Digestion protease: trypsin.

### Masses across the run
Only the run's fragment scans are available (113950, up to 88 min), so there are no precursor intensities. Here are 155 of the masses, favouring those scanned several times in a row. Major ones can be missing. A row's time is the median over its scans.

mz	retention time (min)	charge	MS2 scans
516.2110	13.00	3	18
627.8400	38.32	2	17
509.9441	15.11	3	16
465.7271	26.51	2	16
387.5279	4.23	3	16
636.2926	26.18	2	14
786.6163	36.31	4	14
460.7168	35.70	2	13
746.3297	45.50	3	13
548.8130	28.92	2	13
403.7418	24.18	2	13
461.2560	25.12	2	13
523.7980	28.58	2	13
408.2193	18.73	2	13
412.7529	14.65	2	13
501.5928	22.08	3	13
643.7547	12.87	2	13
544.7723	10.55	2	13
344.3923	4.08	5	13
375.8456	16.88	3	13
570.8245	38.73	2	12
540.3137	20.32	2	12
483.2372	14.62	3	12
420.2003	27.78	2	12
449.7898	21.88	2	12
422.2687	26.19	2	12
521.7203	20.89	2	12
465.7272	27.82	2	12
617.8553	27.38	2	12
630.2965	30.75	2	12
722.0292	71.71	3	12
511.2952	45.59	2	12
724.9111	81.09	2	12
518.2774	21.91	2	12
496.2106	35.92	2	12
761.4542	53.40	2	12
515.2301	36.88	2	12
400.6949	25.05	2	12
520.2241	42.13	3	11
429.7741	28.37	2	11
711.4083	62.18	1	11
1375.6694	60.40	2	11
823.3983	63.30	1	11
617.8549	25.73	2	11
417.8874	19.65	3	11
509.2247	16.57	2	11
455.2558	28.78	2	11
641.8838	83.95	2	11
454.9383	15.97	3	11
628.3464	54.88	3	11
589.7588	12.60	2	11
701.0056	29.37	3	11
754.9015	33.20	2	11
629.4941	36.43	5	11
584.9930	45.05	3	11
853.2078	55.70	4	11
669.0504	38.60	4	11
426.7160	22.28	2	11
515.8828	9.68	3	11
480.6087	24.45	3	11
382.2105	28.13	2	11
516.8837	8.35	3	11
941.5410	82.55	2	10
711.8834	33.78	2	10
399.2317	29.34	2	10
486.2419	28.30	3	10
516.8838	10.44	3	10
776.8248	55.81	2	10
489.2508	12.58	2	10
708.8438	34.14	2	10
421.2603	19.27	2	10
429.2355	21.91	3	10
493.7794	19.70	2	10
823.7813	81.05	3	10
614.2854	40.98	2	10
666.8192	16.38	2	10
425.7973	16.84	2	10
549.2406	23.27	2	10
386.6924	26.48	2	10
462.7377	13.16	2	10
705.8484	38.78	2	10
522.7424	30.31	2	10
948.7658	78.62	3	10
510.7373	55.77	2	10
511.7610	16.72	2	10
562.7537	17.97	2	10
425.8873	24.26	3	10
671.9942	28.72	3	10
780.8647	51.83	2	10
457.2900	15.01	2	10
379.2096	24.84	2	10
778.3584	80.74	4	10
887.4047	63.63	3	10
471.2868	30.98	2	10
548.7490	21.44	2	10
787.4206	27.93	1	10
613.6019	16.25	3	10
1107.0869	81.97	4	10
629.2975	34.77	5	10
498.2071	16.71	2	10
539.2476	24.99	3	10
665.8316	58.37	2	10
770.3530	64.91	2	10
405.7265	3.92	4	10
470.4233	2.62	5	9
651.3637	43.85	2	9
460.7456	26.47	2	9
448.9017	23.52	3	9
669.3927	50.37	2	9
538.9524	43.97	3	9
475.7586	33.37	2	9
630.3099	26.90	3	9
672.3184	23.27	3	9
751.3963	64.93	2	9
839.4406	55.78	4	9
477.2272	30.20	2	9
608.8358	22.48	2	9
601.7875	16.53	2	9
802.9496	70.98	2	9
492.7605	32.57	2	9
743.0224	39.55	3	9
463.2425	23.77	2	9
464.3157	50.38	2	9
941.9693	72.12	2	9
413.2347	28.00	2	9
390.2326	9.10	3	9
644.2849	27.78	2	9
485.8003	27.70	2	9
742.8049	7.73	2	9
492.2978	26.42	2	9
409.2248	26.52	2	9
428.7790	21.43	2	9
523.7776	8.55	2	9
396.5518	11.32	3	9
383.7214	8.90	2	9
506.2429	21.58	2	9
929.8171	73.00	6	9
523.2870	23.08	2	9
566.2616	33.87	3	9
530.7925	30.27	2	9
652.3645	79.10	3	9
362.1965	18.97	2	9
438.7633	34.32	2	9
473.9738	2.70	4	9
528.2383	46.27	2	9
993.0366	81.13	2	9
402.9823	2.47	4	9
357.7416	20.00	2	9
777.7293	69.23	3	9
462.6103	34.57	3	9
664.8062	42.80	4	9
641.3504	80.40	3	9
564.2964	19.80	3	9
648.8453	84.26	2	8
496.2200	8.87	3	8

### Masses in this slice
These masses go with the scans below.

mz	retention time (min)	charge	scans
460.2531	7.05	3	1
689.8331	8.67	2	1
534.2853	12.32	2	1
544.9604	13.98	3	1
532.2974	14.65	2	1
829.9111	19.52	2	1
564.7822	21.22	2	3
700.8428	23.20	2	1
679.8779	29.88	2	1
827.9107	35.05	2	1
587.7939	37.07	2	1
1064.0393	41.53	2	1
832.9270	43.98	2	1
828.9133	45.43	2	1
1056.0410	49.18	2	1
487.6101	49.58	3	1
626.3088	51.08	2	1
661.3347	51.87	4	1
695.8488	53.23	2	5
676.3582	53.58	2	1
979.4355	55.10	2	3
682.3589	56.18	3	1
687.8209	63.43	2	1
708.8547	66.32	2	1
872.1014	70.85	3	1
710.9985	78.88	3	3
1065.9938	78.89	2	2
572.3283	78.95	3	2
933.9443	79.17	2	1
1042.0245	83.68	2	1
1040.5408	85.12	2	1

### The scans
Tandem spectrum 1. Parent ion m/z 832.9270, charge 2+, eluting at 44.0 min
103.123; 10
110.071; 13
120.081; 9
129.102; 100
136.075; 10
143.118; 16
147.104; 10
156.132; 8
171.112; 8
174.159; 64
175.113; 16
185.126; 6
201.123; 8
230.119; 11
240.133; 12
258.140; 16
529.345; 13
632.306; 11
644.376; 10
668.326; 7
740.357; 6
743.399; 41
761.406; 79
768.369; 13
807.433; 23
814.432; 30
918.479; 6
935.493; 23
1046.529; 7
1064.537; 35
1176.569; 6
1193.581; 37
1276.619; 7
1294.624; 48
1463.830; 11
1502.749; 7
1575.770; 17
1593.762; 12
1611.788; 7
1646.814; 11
Fragment annotation:
imm. Y	136.075
a2	143.118
b2	171.112
b3-18	240.133
b3	258.140
y4	529.345
y5	644.376
y6	807.433
y7	935.493
y8-18	1046.529
y8	1064.537
y9	1193.581
y10-18	1276.619
y10	1294.624
Best hit: GISLTEEQYDQLIR (very strong, 99%)

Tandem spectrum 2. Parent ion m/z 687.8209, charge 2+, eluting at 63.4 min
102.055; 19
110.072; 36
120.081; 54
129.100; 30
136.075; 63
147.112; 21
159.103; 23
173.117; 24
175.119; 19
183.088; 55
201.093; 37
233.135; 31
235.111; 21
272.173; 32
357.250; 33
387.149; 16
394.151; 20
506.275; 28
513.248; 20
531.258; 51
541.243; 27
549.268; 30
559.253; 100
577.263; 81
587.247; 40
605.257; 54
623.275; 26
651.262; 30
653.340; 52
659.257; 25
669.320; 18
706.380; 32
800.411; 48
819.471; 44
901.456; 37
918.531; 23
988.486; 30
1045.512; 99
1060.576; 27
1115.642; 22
Fragment annotation:
a1	102.055
imm. F	120.081
y1	175.119
y2	272.173
b4	387.149
y4	506.275
y5	653.340
y6	800.411
y7	901.456
y8	988.486
y9	1045.512
Best hit: (+42.01)-SAEGSTFFSFPR (very strong, 99%)

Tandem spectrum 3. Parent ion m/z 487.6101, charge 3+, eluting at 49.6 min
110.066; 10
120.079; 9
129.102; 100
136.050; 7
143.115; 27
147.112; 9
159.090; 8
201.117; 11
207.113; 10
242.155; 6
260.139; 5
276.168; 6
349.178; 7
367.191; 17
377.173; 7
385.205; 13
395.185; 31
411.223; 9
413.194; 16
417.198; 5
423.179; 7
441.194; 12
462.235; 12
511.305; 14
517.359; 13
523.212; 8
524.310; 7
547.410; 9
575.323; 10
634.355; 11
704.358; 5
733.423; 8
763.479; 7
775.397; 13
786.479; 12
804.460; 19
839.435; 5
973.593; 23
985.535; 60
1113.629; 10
Fragment annotation:
imm. F	120.079
y1-18	129.102
y1	147.112
imm. W	159.090
int PIAE	411.223
y3	462.235
int PIAEI	524.310
y4	575.323
y5	704.358
y6	775.397
y8	985.535
y9	1113.629
Best hit: ISFKPIAEIWEK (very strong, 99%)

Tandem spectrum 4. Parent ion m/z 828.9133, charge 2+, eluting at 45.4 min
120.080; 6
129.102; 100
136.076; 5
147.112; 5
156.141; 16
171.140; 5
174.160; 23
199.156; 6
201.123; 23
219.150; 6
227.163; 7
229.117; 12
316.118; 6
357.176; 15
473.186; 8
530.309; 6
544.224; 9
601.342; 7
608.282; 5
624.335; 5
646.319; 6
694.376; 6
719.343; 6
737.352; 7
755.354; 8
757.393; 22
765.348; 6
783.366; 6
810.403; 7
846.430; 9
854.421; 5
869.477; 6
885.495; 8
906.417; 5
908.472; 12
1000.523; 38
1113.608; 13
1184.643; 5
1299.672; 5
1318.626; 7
Fragment annotation:
imm. F	120.080
y1-18	129.102
y1	147.112
a2	201.123
b2	229.117
int AIN(+0.98)G	357.176
b4	473.186
y4	530.309
b5	544.224
y5	601.342
y8	885.495
y9	1000.523
y10	1113.608
y11	1184.643
y12	1299.672
Best hit: DIEDAIN(+0.98)GNIAHFVK (very strong, 98%)

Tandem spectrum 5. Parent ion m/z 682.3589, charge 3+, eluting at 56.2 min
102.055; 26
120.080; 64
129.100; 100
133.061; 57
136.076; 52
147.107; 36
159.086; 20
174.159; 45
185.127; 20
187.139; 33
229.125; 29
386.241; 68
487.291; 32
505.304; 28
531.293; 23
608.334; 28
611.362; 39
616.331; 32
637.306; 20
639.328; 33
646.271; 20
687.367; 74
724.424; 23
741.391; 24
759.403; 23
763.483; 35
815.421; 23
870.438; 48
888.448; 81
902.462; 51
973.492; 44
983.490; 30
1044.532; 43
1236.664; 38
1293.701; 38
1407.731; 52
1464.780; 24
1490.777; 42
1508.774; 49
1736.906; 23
Fragment annotation:
imm. E	102.055
imm. F	120.080
int AL	185.127
y4	386.241
y5	487.291
b5	531.293
y6	616.331
y7	687.367
b7-18	741.391
b7	759.403
y8	815.421
b8-18	870.438
b8	888.448
y9	902.462
y10	973.492
y11	1044.532
Best hit: QIFAALDEIAASQAETPAAK (very strong, 99%)

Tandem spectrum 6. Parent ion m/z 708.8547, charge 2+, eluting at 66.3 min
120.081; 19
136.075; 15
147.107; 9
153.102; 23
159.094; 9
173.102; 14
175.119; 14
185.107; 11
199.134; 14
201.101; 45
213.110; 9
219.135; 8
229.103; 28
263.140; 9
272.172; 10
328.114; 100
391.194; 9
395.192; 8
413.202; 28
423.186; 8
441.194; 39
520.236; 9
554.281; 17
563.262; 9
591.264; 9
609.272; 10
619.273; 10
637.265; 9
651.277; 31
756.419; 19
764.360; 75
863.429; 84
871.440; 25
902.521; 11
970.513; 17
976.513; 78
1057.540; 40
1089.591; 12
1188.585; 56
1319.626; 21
Fragment annotation:
y1	175.119
b3	328.114
y3	391.194
a4	413.202
b4-18	423.186
b4	441.194
y4	520.236
b5	554.281
y5	651.277
y6	764.360
y7	863.429
y8	976.513
y9	1089.591
Best hit: (+26.02)-EGDILVLMESER (strong, 90%)

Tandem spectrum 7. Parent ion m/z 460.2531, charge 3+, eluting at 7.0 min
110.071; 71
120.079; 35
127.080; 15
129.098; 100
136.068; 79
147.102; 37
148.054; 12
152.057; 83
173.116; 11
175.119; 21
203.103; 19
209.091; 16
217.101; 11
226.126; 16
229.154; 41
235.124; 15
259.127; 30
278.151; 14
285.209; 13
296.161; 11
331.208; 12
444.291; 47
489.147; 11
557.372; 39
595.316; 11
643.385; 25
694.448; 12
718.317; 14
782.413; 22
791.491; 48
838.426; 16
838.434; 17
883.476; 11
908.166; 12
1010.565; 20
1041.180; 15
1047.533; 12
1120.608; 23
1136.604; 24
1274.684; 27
Fragment annotation:
imm. H	110.071
y1	175.119
y3	331.208
y4	444.291
y5	557.372
y6	694.448
y7	791.491
y10	1136.604
Best hit: NKDETPHIIVGR (very strong, 99%)

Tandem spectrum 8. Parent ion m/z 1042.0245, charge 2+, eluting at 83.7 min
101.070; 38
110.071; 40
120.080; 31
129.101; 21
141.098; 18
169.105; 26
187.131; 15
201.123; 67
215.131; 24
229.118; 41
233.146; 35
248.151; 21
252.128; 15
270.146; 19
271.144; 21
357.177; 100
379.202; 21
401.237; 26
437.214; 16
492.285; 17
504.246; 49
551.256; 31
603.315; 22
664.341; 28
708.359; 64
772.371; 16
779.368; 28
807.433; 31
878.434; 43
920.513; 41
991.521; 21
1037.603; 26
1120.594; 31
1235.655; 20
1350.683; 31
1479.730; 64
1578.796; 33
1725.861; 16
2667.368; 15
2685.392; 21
Fragment annotation:
imm. Q	101.070
imm. F	120.080
y1-18	129.101
a2	201.123
b2	229.118
b3	357.177
y3	379.202
y4	492.285
b4	504.246
b5	603.315
y6	708.359
y7	807.433
y8	920.513
y11	1235.655
y12	1350.683
y13	1479.730
y14	1578.796
y15	1725.861
Best hit: DIQFVEDN(+0.98)SLLVSEIMTK picked at isotope +1 (strong, 90%)

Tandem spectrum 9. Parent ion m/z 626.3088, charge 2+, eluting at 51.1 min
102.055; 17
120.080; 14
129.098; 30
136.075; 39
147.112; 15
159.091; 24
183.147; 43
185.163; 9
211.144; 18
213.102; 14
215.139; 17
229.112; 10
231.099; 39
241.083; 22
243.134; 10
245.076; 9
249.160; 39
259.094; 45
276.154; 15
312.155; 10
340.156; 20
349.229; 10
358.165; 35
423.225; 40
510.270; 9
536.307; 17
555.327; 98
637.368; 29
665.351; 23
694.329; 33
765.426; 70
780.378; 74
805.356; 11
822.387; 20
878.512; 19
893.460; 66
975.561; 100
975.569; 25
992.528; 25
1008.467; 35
Fragment annotation:
a1	102.055
imm. F	120.080
y1	147.112
a2	231.099
b2-18	241.083
b2	259.094
y2	276.154
b3	358.165
y3	423.225
y4	536.307
y5	665.351
y6	780.378
y7	893.460
y8	992.528
Best hit: EEVLDEIFEK picked at isotope +1 (strong, 90%)

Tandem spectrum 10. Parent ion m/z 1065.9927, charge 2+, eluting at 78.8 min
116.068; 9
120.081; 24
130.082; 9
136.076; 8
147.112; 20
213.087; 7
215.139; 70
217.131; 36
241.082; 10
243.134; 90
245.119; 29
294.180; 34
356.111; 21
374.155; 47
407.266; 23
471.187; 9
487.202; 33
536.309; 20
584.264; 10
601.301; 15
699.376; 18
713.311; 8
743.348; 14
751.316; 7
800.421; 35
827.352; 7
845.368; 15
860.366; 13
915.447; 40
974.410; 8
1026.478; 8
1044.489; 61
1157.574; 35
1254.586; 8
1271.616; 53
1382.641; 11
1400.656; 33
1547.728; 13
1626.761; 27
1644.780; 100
Fragment annotation:
imm. F	120.081
imm. Y	136.076
y1	147.112
int DP	213.087
a2	215.139
b2	243.134
y2	294.180
y3	407.266
b4	487.202
y4	536.309
int PFENL	601.301
y5	699.376
b6-18	713.311
y6	800.421
b7	860.366
y7	915.447
b8	974.410
y8-18	1026.478
y8	1044.489
y9	1157.574
y10-17	1254.586
y10	1271.616
y11-18	1382.641
y11	1400.656
y12	1547.728
y13-18	1626.761
y13	1644.780
Best hit: IEEDPFENLEDTYELFK (very strong, 99%)

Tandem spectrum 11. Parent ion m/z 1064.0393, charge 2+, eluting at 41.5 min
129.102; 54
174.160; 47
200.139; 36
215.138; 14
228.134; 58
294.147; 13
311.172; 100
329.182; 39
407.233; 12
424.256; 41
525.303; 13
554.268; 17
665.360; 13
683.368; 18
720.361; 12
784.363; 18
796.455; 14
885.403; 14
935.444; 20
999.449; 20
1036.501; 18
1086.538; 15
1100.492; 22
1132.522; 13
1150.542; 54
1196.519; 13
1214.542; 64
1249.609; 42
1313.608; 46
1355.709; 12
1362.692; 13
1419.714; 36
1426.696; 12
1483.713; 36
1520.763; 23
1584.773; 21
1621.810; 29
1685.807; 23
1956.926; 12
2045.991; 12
Fragment annotation:
y1-18	129.102
a2	200.139
int LT	215.138
b2	228.134
y2	294.147
b3-18	311.172
b3	329.182
y3	407.233
b4-18	424.256
b5-18	525.303
y4	554.268
b7-18	683.368
y6-64	720.361
y6	784.363
b8-18	796.455
y7	885.403
y8	999.449
y9-64	1036.501
y9	1100.492
y10-64	1150.542
y10-18	1196.519
y10	1214.542
y11-64	1249.609
y11	1313.608
y12-64	1362.692
y13-64	1419.714
y12	1426.696
y13	1483.713
y14-64	1520.763
y14	1584.773
y15-64	1621.810
y15	1685.807
Best hit: NLTITTGLVNTNTTEM(+15.99)LM(+15.99)K (very strong, 99%)

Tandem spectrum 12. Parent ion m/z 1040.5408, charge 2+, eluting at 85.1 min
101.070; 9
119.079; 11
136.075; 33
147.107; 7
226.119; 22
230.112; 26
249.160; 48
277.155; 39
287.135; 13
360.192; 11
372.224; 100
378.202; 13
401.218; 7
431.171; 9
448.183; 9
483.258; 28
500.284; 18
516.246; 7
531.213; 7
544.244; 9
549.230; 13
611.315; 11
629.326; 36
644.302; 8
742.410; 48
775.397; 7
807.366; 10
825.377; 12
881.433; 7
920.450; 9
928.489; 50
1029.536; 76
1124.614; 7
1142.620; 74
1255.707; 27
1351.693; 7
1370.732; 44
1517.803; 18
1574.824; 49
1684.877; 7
Fragment annotation:
imm. Q	101.070
imm. Y	136.075
int QP	226.119
int TQ	230.112
a2	249.160
b2	277.155
int TQG	287.135
b3-18	360.192
y3	372.224
b3	378.202
int LTW	401.218
int QGFD	448.183
y4-17	483.258
y4	500.284
y5-18	611.315
y5	629.326
y6	742.410
b7-18	807.366
b7	825.377
b8-18	920.450
y7	928.489
y8	1029.536
y9-18	1124.614
y9	1142.620
y10	1255.707
y11	1370.732
y12	1517.803
y13	1574.824
y14-18	1684.877
Best hit: LYTQGFDILTWLEQPQK (very strong, 99%)

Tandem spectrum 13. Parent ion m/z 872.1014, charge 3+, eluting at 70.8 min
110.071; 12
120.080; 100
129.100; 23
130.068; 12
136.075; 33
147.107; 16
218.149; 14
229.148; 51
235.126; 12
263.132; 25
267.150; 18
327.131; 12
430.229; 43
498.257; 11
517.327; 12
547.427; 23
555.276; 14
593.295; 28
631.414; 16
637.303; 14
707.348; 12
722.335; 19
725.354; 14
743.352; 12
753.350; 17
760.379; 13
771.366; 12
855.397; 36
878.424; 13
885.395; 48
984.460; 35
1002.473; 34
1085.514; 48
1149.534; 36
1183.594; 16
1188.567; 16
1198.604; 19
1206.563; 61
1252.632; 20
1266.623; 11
Fragment annotation:
imm. H	110.071
imm. F	120.080
imm. Y	136.075
y2	218.149
y4	430.229
y5	593.295
y6	722.335
b7	855.397
y7	885.395
y8	984.460
b8	1002.473
y9	1085.514
b9	1149.534
b10-18	1188.567
y10	1198.604
b10	1206.563
Best hit: HPYLSQEFFGPLLTVYEYPDAK (strong, 90%); else HPYLSQEFFGPILTVYEYPDAK (very weak, 10%)
The I/L forms fit the peaks equally well.

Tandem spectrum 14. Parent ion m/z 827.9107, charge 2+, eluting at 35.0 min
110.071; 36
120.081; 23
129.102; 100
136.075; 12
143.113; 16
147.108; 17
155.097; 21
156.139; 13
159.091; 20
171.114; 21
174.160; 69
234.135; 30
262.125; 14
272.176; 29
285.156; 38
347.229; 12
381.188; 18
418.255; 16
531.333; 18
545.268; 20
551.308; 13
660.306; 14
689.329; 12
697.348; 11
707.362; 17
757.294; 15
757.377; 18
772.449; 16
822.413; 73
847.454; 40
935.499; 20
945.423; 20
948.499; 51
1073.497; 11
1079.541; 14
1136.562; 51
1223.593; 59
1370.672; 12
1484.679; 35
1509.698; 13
Fragment annotation:
imm. F	120.081
y1-18	129.102
b2	171.114
b3	285.156
y3	347.229
y9	847.454
y10	948.499
y11	1079.541
y12	1136.562
y13	1223.593
y14	1370.672
Best hit: VANFSGMTGSGDLAISK (very strong, 99%)

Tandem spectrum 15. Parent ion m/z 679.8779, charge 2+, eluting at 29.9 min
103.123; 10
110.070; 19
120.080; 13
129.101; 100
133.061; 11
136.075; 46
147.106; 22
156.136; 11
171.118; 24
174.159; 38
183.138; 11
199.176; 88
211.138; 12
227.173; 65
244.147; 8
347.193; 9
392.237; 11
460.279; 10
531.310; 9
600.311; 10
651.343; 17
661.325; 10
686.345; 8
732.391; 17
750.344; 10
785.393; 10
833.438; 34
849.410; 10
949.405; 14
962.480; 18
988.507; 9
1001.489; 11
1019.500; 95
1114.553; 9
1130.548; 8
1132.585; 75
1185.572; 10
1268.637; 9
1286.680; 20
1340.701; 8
Fragment annotation:
b2	227.173
y3	347.193
y4	460.279
y5	531.310
y7	732.391
y8	833.438
y9	962.480
y10-18	1001.489
y10	1019.500
y11	1132.585
Best hit: ILLGETSNALAEK (very strong, 99%)

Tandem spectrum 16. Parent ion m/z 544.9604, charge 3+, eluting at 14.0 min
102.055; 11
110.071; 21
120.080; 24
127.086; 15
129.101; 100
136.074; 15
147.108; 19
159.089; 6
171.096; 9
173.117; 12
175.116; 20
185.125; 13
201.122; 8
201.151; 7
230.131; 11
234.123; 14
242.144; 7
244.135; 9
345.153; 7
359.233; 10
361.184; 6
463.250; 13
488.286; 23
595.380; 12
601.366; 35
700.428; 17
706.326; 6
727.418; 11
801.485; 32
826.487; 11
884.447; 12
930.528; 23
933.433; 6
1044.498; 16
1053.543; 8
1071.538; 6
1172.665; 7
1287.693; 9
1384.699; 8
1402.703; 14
Fragment annotation:
imm. E	102.055
y1	175.116
y3	359.233
y4	488.286
y5	601.366
y6	700.428
y7	801.485
y8	930.528
y10	1172.665
y11	1287.693
y12-18	1384.699
y12	1402.703
Best hit: TKDN(+0.98)NKETVIEALR picked at isotope +1 (moderate, 70%); else TKDNN(+0.98)KETVIEALR picked at isotope +1 (very weak, 15%)

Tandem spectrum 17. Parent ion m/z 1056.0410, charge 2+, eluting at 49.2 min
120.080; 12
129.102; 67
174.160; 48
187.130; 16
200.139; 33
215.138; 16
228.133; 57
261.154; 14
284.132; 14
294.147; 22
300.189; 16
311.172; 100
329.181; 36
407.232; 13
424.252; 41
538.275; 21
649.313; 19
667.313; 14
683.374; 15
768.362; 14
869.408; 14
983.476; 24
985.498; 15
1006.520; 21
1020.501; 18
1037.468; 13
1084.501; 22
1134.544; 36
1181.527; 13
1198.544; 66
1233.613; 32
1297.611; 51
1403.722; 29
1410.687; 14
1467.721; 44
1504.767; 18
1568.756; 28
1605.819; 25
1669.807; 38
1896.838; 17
Compared with scan 11, this peptide measures about 16.00 Da lighter. Recurring here: that scan's b2, b3, y2 and y3. Moved by the same mass: that scan's y4 to 538.275, y6 to 768.362, y7 to 869.408, y9 to 1084.501, y10 to 1198.544.
Fragment annotation:
y1-18	129.102
a2	200.139
int LT	215.138
b2	228.133
y2	294.147
b3-18	311.172
b3	329.181
y3	407.232
b4-18	424.252
y4	538.275
y11^2+	649.313
y5	667.313
b7-18	683.374
y6	768.362
y7	869.408
y9-64	1020.501
y9	1084.501
y10-64	1134.544
y10-17	1181.527
y10	1198.544
y11-64	1233.613
y11	1297.611
y13-64	1403.722
y12	1410.687
y13	1467.721
y14-64	1504.767
y14	1568.756
y15-64	1605.819
y15	1669.807
Best hit: NLTITTGLVNTNTTEMLM(+15.99)K (very strong, 99%)

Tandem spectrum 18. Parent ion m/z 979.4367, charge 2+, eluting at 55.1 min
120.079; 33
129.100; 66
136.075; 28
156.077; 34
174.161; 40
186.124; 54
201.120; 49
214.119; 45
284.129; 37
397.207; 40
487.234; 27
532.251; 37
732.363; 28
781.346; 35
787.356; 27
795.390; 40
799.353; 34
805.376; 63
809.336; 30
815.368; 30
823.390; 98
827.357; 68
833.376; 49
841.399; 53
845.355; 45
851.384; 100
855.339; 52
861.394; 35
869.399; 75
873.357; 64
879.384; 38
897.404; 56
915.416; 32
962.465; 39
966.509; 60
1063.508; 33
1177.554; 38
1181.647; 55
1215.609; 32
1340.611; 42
Fragment annotation:
imm. F	120.079
imm. Y	136.075
y1	156.077
a3	186.124
b3	214.119
b6	487.234
y5	532.251
y7	732.363
b8	781.346
y9	962.465
y10	1063.508
y11	1177.554
y12	1340.611
Best hit: GGVAMAMYNTTESITGFAH (very strong, 99%)

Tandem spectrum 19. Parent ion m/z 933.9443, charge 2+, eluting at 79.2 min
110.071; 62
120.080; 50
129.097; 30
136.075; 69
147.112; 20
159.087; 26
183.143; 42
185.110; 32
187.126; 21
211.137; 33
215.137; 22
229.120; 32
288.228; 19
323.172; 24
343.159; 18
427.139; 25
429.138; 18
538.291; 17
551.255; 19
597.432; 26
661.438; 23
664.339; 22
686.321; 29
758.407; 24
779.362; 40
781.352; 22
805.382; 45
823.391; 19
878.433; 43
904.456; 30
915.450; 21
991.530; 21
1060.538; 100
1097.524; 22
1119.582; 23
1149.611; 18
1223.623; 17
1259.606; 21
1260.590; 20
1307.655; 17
Fragment annotation: none
Best hit: unknown

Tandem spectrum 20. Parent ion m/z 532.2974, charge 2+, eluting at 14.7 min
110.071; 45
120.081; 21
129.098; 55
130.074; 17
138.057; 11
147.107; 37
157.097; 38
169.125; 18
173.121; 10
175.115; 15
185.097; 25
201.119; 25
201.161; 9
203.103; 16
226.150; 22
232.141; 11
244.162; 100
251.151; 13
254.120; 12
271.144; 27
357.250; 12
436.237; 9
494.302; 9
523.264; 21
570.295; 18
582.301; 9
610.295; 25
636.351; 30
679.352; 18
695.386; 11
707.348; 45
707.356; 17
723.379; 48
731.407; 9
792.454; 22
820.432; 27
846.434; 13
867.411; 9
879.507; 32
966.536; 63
Fragment annotation:
imm. H	110.071
a2	157.097
y2	244.162
y3	357.250
b6	570.295
a7	679.352
b7	707.348
b8	820.432
y8	879.507
y9	966.536
Best hit: PSSANLHLPK (very strong, 99%)

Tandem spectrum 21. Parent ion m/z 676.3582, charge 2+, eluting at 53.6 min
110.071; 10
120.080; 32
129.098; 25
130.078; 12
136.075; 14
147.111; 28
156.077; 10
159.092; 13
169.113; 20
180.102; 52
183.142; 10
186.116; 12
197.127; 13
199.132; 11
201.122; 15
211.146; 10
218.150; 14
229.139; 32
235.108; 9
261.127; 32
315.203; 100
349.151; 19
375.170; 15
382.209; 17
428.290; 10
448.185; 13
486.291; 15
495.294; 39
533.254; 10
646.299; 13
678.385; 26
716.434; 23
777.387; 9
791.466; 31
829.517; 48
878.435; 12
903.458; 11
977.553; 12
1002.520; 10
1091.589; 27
Fragment annotation:
imm. Y	136.075
y1	147.111
imm. W	159.092
b2-64	197.127
y2-17	201.122
int IP	211.146
y2	218.150
b2	261.127
y3	315.203
b3	375.170
y4	428.290
y6	678.385
y7	791.466
y8	977.553
y9	1091.589
Best hit: IM(+15.99)NWLSYIPAK (very strong, 99%)

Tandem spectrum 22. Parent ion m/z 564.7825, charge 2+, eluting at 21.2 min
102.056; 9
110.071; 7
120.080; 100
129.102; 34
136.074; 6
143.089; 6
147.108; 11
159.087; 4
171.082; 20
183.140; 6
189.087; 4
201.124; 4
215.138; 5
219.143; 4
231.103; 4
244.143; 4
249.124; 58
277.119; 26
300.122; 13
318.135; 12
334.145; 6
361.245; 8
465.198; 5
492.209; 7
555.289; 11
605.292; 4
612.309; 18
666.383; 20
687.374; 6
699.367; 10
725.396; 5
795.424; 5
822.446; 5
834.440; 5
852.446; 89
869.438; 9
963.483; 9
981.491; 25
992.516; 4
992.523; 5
Fragment annotation:
imm. E	102.056
imm. F	120.080
y1-18	129.102
int IT	215.138
a2	249.124
b2	277.119
y3	361.245
y6	666.383
y7	795.424
y8-18	834.440
y8	852.446
y9-18	963.483
y9	981.491
Best hit: FEGETGFITK (very strong, 99%)

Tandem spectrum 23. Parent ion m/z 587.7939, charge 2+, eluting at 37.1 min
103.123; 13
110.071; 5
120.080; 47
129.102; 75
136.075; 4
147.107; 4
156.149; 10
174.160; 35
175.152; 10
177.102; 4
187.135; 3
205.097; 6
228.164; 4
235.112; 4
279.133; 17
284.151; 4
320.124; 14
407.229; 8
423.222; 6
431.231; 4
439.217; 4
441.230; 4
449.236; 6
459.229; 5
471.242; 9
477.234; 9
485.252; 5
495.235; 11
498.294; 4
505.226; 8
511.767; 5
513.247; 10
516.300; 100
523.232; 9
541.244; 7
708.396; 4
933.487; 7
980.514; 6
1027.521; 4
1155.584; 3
Fragment annotation:
imm. F	120.080
imm. Y	136.075
a2	177.102
b2	205.097
y2	279.133
b3	320.124
y3	407.229
y8-17^2+	477.234
y6	708.396
y9	1027.521
Best hit: FGDFTTVKPY (very strong, 99%)

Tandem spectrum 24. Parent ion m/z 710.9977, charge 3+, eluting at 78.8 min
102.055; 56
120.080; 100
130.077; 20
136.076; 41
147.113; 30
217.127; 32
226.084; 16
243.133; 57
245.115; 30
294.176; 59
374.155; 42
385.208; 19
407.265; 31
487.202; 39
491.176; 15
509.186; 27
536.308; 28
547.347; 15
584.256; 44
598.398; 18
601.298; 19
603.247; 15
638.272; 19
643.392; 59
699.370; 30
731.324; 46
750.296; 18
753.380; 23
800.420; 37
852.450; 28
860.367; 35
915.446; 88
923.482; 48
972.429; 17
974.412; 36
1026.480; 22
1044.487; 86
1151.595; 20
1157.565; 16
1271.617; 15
Same neutral mass as scan 10, in a different charge state and at about the same time. Recurring here: that scan's y3, y4, y5, y6, y7, y8, y9 and y10.
Fragment annotation:
imm. E	102.055
imm. F	120.080
imm. Y	136.076
y1	147.113
b2	243.133
y3	407.265
b4	487.202
int EDTY	509.186
y4	536.308
b5	584.256
int PFENL	601.298
y5	699.370
b6	731.324
y6	800.420
b7	860.367
y7	915.446
b8	974.412
y8-18	1026.480
y8	1044.487
y9	1157.565
y10	1271.617
Best hit: IEEDPFENLEDTYELFK (very strong, 99%)
Probably mixed in: LGVDIAVDSTGVFK (2+, m/z 710.89): b4 385.208, y7 753.380, y8 852.450, y9 923.482, y11 1151.595

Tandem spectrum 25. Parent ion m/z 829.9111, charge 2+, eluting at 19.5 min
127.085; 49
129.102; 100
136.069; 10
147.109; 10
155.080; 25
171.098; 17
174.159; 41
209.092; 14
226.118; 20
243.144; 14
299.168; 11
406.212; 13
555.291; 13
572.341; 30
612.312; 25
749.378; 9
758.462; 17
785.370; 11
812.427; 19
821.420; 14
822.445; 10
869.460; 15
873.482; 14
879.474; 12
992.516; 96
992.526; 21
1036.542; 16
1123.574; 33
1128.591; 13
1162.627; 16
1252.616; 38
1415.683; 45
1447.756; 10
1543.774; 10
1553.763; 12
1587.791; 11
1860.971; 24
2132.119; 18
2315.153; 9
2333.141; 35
Fragment annotation:
b2-17	226.118
b2	243.144
b3	406.212
y7	758.462
y8	873.482
y9	1036.542
y10	1123.574
y11	1252.616
y12	1415.683
y13	1543.774
Best hit: NKYESYDAALSLQR picked at isotope +1 (very strong, 99%)

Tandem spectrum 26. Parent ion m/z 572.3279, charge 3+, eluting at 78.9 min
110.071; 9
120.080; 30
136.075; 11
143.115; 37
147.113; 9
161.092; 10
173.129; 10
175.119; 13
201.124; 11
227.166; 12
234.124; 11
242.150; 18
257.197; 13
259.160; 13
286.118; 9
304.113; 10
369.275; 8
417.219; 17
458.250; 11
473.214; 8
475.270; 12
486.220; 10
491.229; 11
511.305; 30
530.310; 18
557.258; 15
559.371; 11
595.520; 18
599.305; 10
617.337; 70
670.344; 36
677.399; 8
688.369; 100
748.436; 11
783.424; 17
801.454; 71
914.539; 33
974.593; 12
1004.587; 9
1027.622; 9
Fragment annotation:
a2	161.092
int SI-28	173.129
y1	175.119
int SI	201.124
int LQ	242.150
b3	304.113
y3	417.219
y4	530.310
b6-18	557.258
y5	617.337
b7-18	670.344
y6	688.369
b8-18	783.424
y7	801.454
y8	914.539
Best hit: TSDLASIILLASLQNR (very strong, 99%)

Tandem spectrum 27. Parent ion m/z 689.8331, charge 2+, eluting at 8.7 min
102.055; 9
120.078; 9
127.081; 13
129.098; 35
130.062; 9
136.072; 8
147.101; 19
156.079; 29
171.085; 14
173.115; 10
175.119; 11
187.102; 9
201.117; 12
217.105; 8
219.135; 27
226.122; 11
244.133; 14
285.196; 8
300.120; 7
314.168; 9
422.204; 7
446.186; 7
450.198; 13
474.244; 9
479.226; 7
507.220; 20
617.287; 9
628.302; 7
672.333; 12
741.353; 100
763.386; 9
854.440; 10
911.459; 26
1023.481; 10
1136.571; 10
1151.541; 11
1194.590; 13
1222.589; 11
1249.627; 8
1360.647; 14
Fragment annotation:
imm. E	102.055
y1	156.079
b9	1023.481
b10	1151.541
a11	1194.590
b11	1222.589
Best hit: IAGDRYEFAQAH picked at isotope +1 (weak, 55%)

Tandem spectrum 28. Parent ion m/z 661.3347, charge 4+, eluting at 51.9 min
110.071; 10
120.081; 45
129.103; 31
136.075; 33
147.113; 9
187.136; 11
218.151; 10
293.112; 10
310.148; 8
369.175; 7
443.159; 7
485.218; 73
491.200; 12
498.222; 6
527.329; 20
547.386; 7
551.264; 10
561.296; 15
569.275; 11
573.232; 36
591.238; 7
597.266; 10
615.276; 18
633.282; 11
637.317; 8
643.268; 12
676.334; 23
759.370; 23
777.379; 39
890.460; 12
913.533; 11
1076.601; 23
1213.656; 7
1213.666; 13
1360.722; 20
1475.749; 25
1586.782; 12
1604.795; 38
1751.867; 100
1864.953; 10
Fragment annotation:
imm. H	110.071
imm. F	120.081
y1-18	129.103
imm. Y	136.075
y1	147.113
y2	218.151
int YE	293.112
b5	561.296
b6	676.334
b7-18	759.370
b7	777.379
b8	890.460
y8	913.533
y9	1076.601
y10	1213.656
y11	1360.722
y12	1475.749
y13-18	1586.782
y13	1604.795
y14	1751.867
y15	1864.953
Best hit: KEFGVDTIFEDFHYEEKPLVAK picked at isotope +1 (very strong, 99%)

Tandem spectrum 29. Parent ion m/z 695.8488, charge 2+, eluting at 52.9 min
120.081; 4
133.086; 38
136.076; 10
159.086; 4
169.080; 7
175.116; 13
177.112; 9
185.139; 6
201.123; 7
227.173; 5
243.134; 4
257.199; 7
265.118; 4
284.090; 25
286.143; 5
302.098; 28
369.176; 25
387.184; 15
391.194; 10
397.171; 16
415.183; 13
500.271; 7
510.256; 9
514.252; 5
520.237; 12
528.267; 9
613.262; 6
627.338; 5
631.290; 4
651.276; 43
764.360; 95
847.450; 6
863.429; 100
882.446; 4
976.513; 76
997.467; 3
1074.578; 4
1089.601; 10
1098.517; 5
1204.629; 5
Relative to scan 6, the neutral mass is about 26.01 Da lighter. Shared peaks include that scan's y1, y3, y4, y5, y6, y7, y8 and y9. Moved by the same mass: scan 6's b3 to 302.098, b4 to 415.183, b5 to 528.267.
Fragment annotation:
y1	175.116
int IL	227.173
b3-18	284.090
b3	302.098
y3	391.194
b4-18	397.171
b4	415.183
a5	500.271
b5-18	510.256
y4	520.237
b5	528.267
b6	627.338
y5	651.276
y6	764.360
y7	863.429
y8	976.513
y9	1089.601
y10	1204.629
Best hit: EGDILVLMESER (very strong, 99%)

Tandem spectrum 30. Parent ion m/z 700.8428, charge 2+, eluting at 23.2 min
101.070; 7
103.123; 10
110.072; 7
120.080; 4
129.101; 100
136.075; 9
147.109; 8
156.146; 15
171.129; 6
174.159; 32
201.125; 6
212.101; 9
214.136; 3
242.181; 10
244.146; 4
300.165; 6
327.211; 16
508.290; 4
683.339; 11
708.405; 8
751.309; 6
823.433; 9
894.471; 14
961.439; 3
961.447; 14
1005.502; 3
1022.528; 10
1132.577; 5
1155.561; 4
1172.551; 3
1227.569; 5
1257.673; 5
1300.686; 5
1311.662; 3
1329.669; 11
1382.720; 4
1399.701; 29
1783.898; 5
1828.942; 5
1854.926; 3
Fragment annotation:
imm. Q	101.070
imm. Y	136.075
y4	508.290
y6	708.405
y7	823.433
y8	894.471
y9-17	1005.502
y9	1022.528
y10-18	1132.577
Best hit: YSQQADSLYGLR (strong, 90%)

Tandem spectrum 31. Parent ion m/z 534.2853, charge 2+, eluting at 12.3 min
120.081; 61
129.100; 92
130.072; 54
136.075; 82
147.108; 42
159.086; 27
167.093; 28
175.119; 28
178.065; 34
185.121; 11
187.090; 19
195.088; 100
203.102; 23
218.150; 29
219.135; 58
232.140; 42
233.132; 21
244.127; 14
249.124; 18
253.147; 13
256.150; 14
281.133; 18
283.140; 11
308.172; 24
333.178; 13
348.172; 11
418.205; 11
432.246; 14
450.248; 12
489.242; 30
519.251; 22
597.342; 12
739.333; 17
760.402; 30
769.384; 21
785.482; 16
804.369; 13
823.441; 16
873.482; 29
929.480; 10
Fragment annotation:
a2	167.093
b2	195.088
y2	218.150
b3	308.172
y3	333.178
b5	450.248
y4	519.251
y7	760.402
y8	873.482
Best hit: GHLAAVWDAK (very strong, 99%)

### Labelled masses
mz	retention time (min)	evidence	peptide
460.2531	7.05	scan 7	NKDETPHIIVGR
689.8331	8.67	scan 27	IAGDRYEFAQAH picked at isotope +1 (uncertain)
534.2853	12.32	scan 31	GHLAAVWDAK
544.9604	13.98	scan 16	TKDN(+0.98)NKETVIEALR picked at isotope +1 (uncertain)
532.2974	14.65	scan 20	PSSANLHLPK
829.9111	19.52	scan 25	NKYESYDAALSLQR picked at isotope +1
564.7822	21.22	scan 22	FEGETGFITK
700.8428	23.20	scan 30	YSQQADSLYGLR
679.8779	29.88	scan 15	ILLGETSNALAEK
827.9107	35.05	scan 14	VANFSGMTGSGDLAISK
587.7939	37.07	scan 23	FGDFTTVKPY
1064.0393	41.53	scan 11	NLTITTGLVNTNTTEM(+15.99)LM(+15.99)K
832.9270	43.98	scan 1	GISLTEEQYDQLIR
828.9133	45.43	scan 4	DIEDAIN(+0.98)GNIAHFVK
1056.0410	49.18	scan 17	NLTITTGLVNTNTTEMLM(+15.99)K
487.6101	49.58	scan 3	ISFKPIAEIWEK
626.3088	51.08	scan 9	EEVLDEIFEK picked at isotope +1
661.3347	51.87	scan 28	KEFGVDTIFEDFHYEEKPLVAK picked at isotope +1
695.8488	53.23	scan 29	EGDILVLMESER
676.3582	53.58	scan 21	IM(+15.99)NWLSYIPAK
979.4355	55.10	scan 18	GGVAMAMYNTTESITGFAH
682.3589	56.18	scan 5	QIFAALDEIAASQAETPAAK
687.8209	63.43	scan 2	(+42.01)-SAEGSTFFSFPR
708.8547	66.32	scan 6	(+26.02)-EGDILVLMESER
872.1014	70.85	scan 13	HPYLSQEFFGPLLTVYEYPDAK
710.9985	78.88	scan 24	IEEDPFENLEDTYELFK
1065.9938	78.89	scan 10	IEEDPFENLEDTYELFK
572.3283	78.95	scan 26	TSDLASIILLASLQNR
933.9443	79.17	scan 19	not assigned
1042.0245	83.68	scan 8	DIQFVEDN(+0.98)SLLVSEIMTK picked at isotope +1
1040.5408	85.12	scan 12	LYTQGFDILTWLEQPQK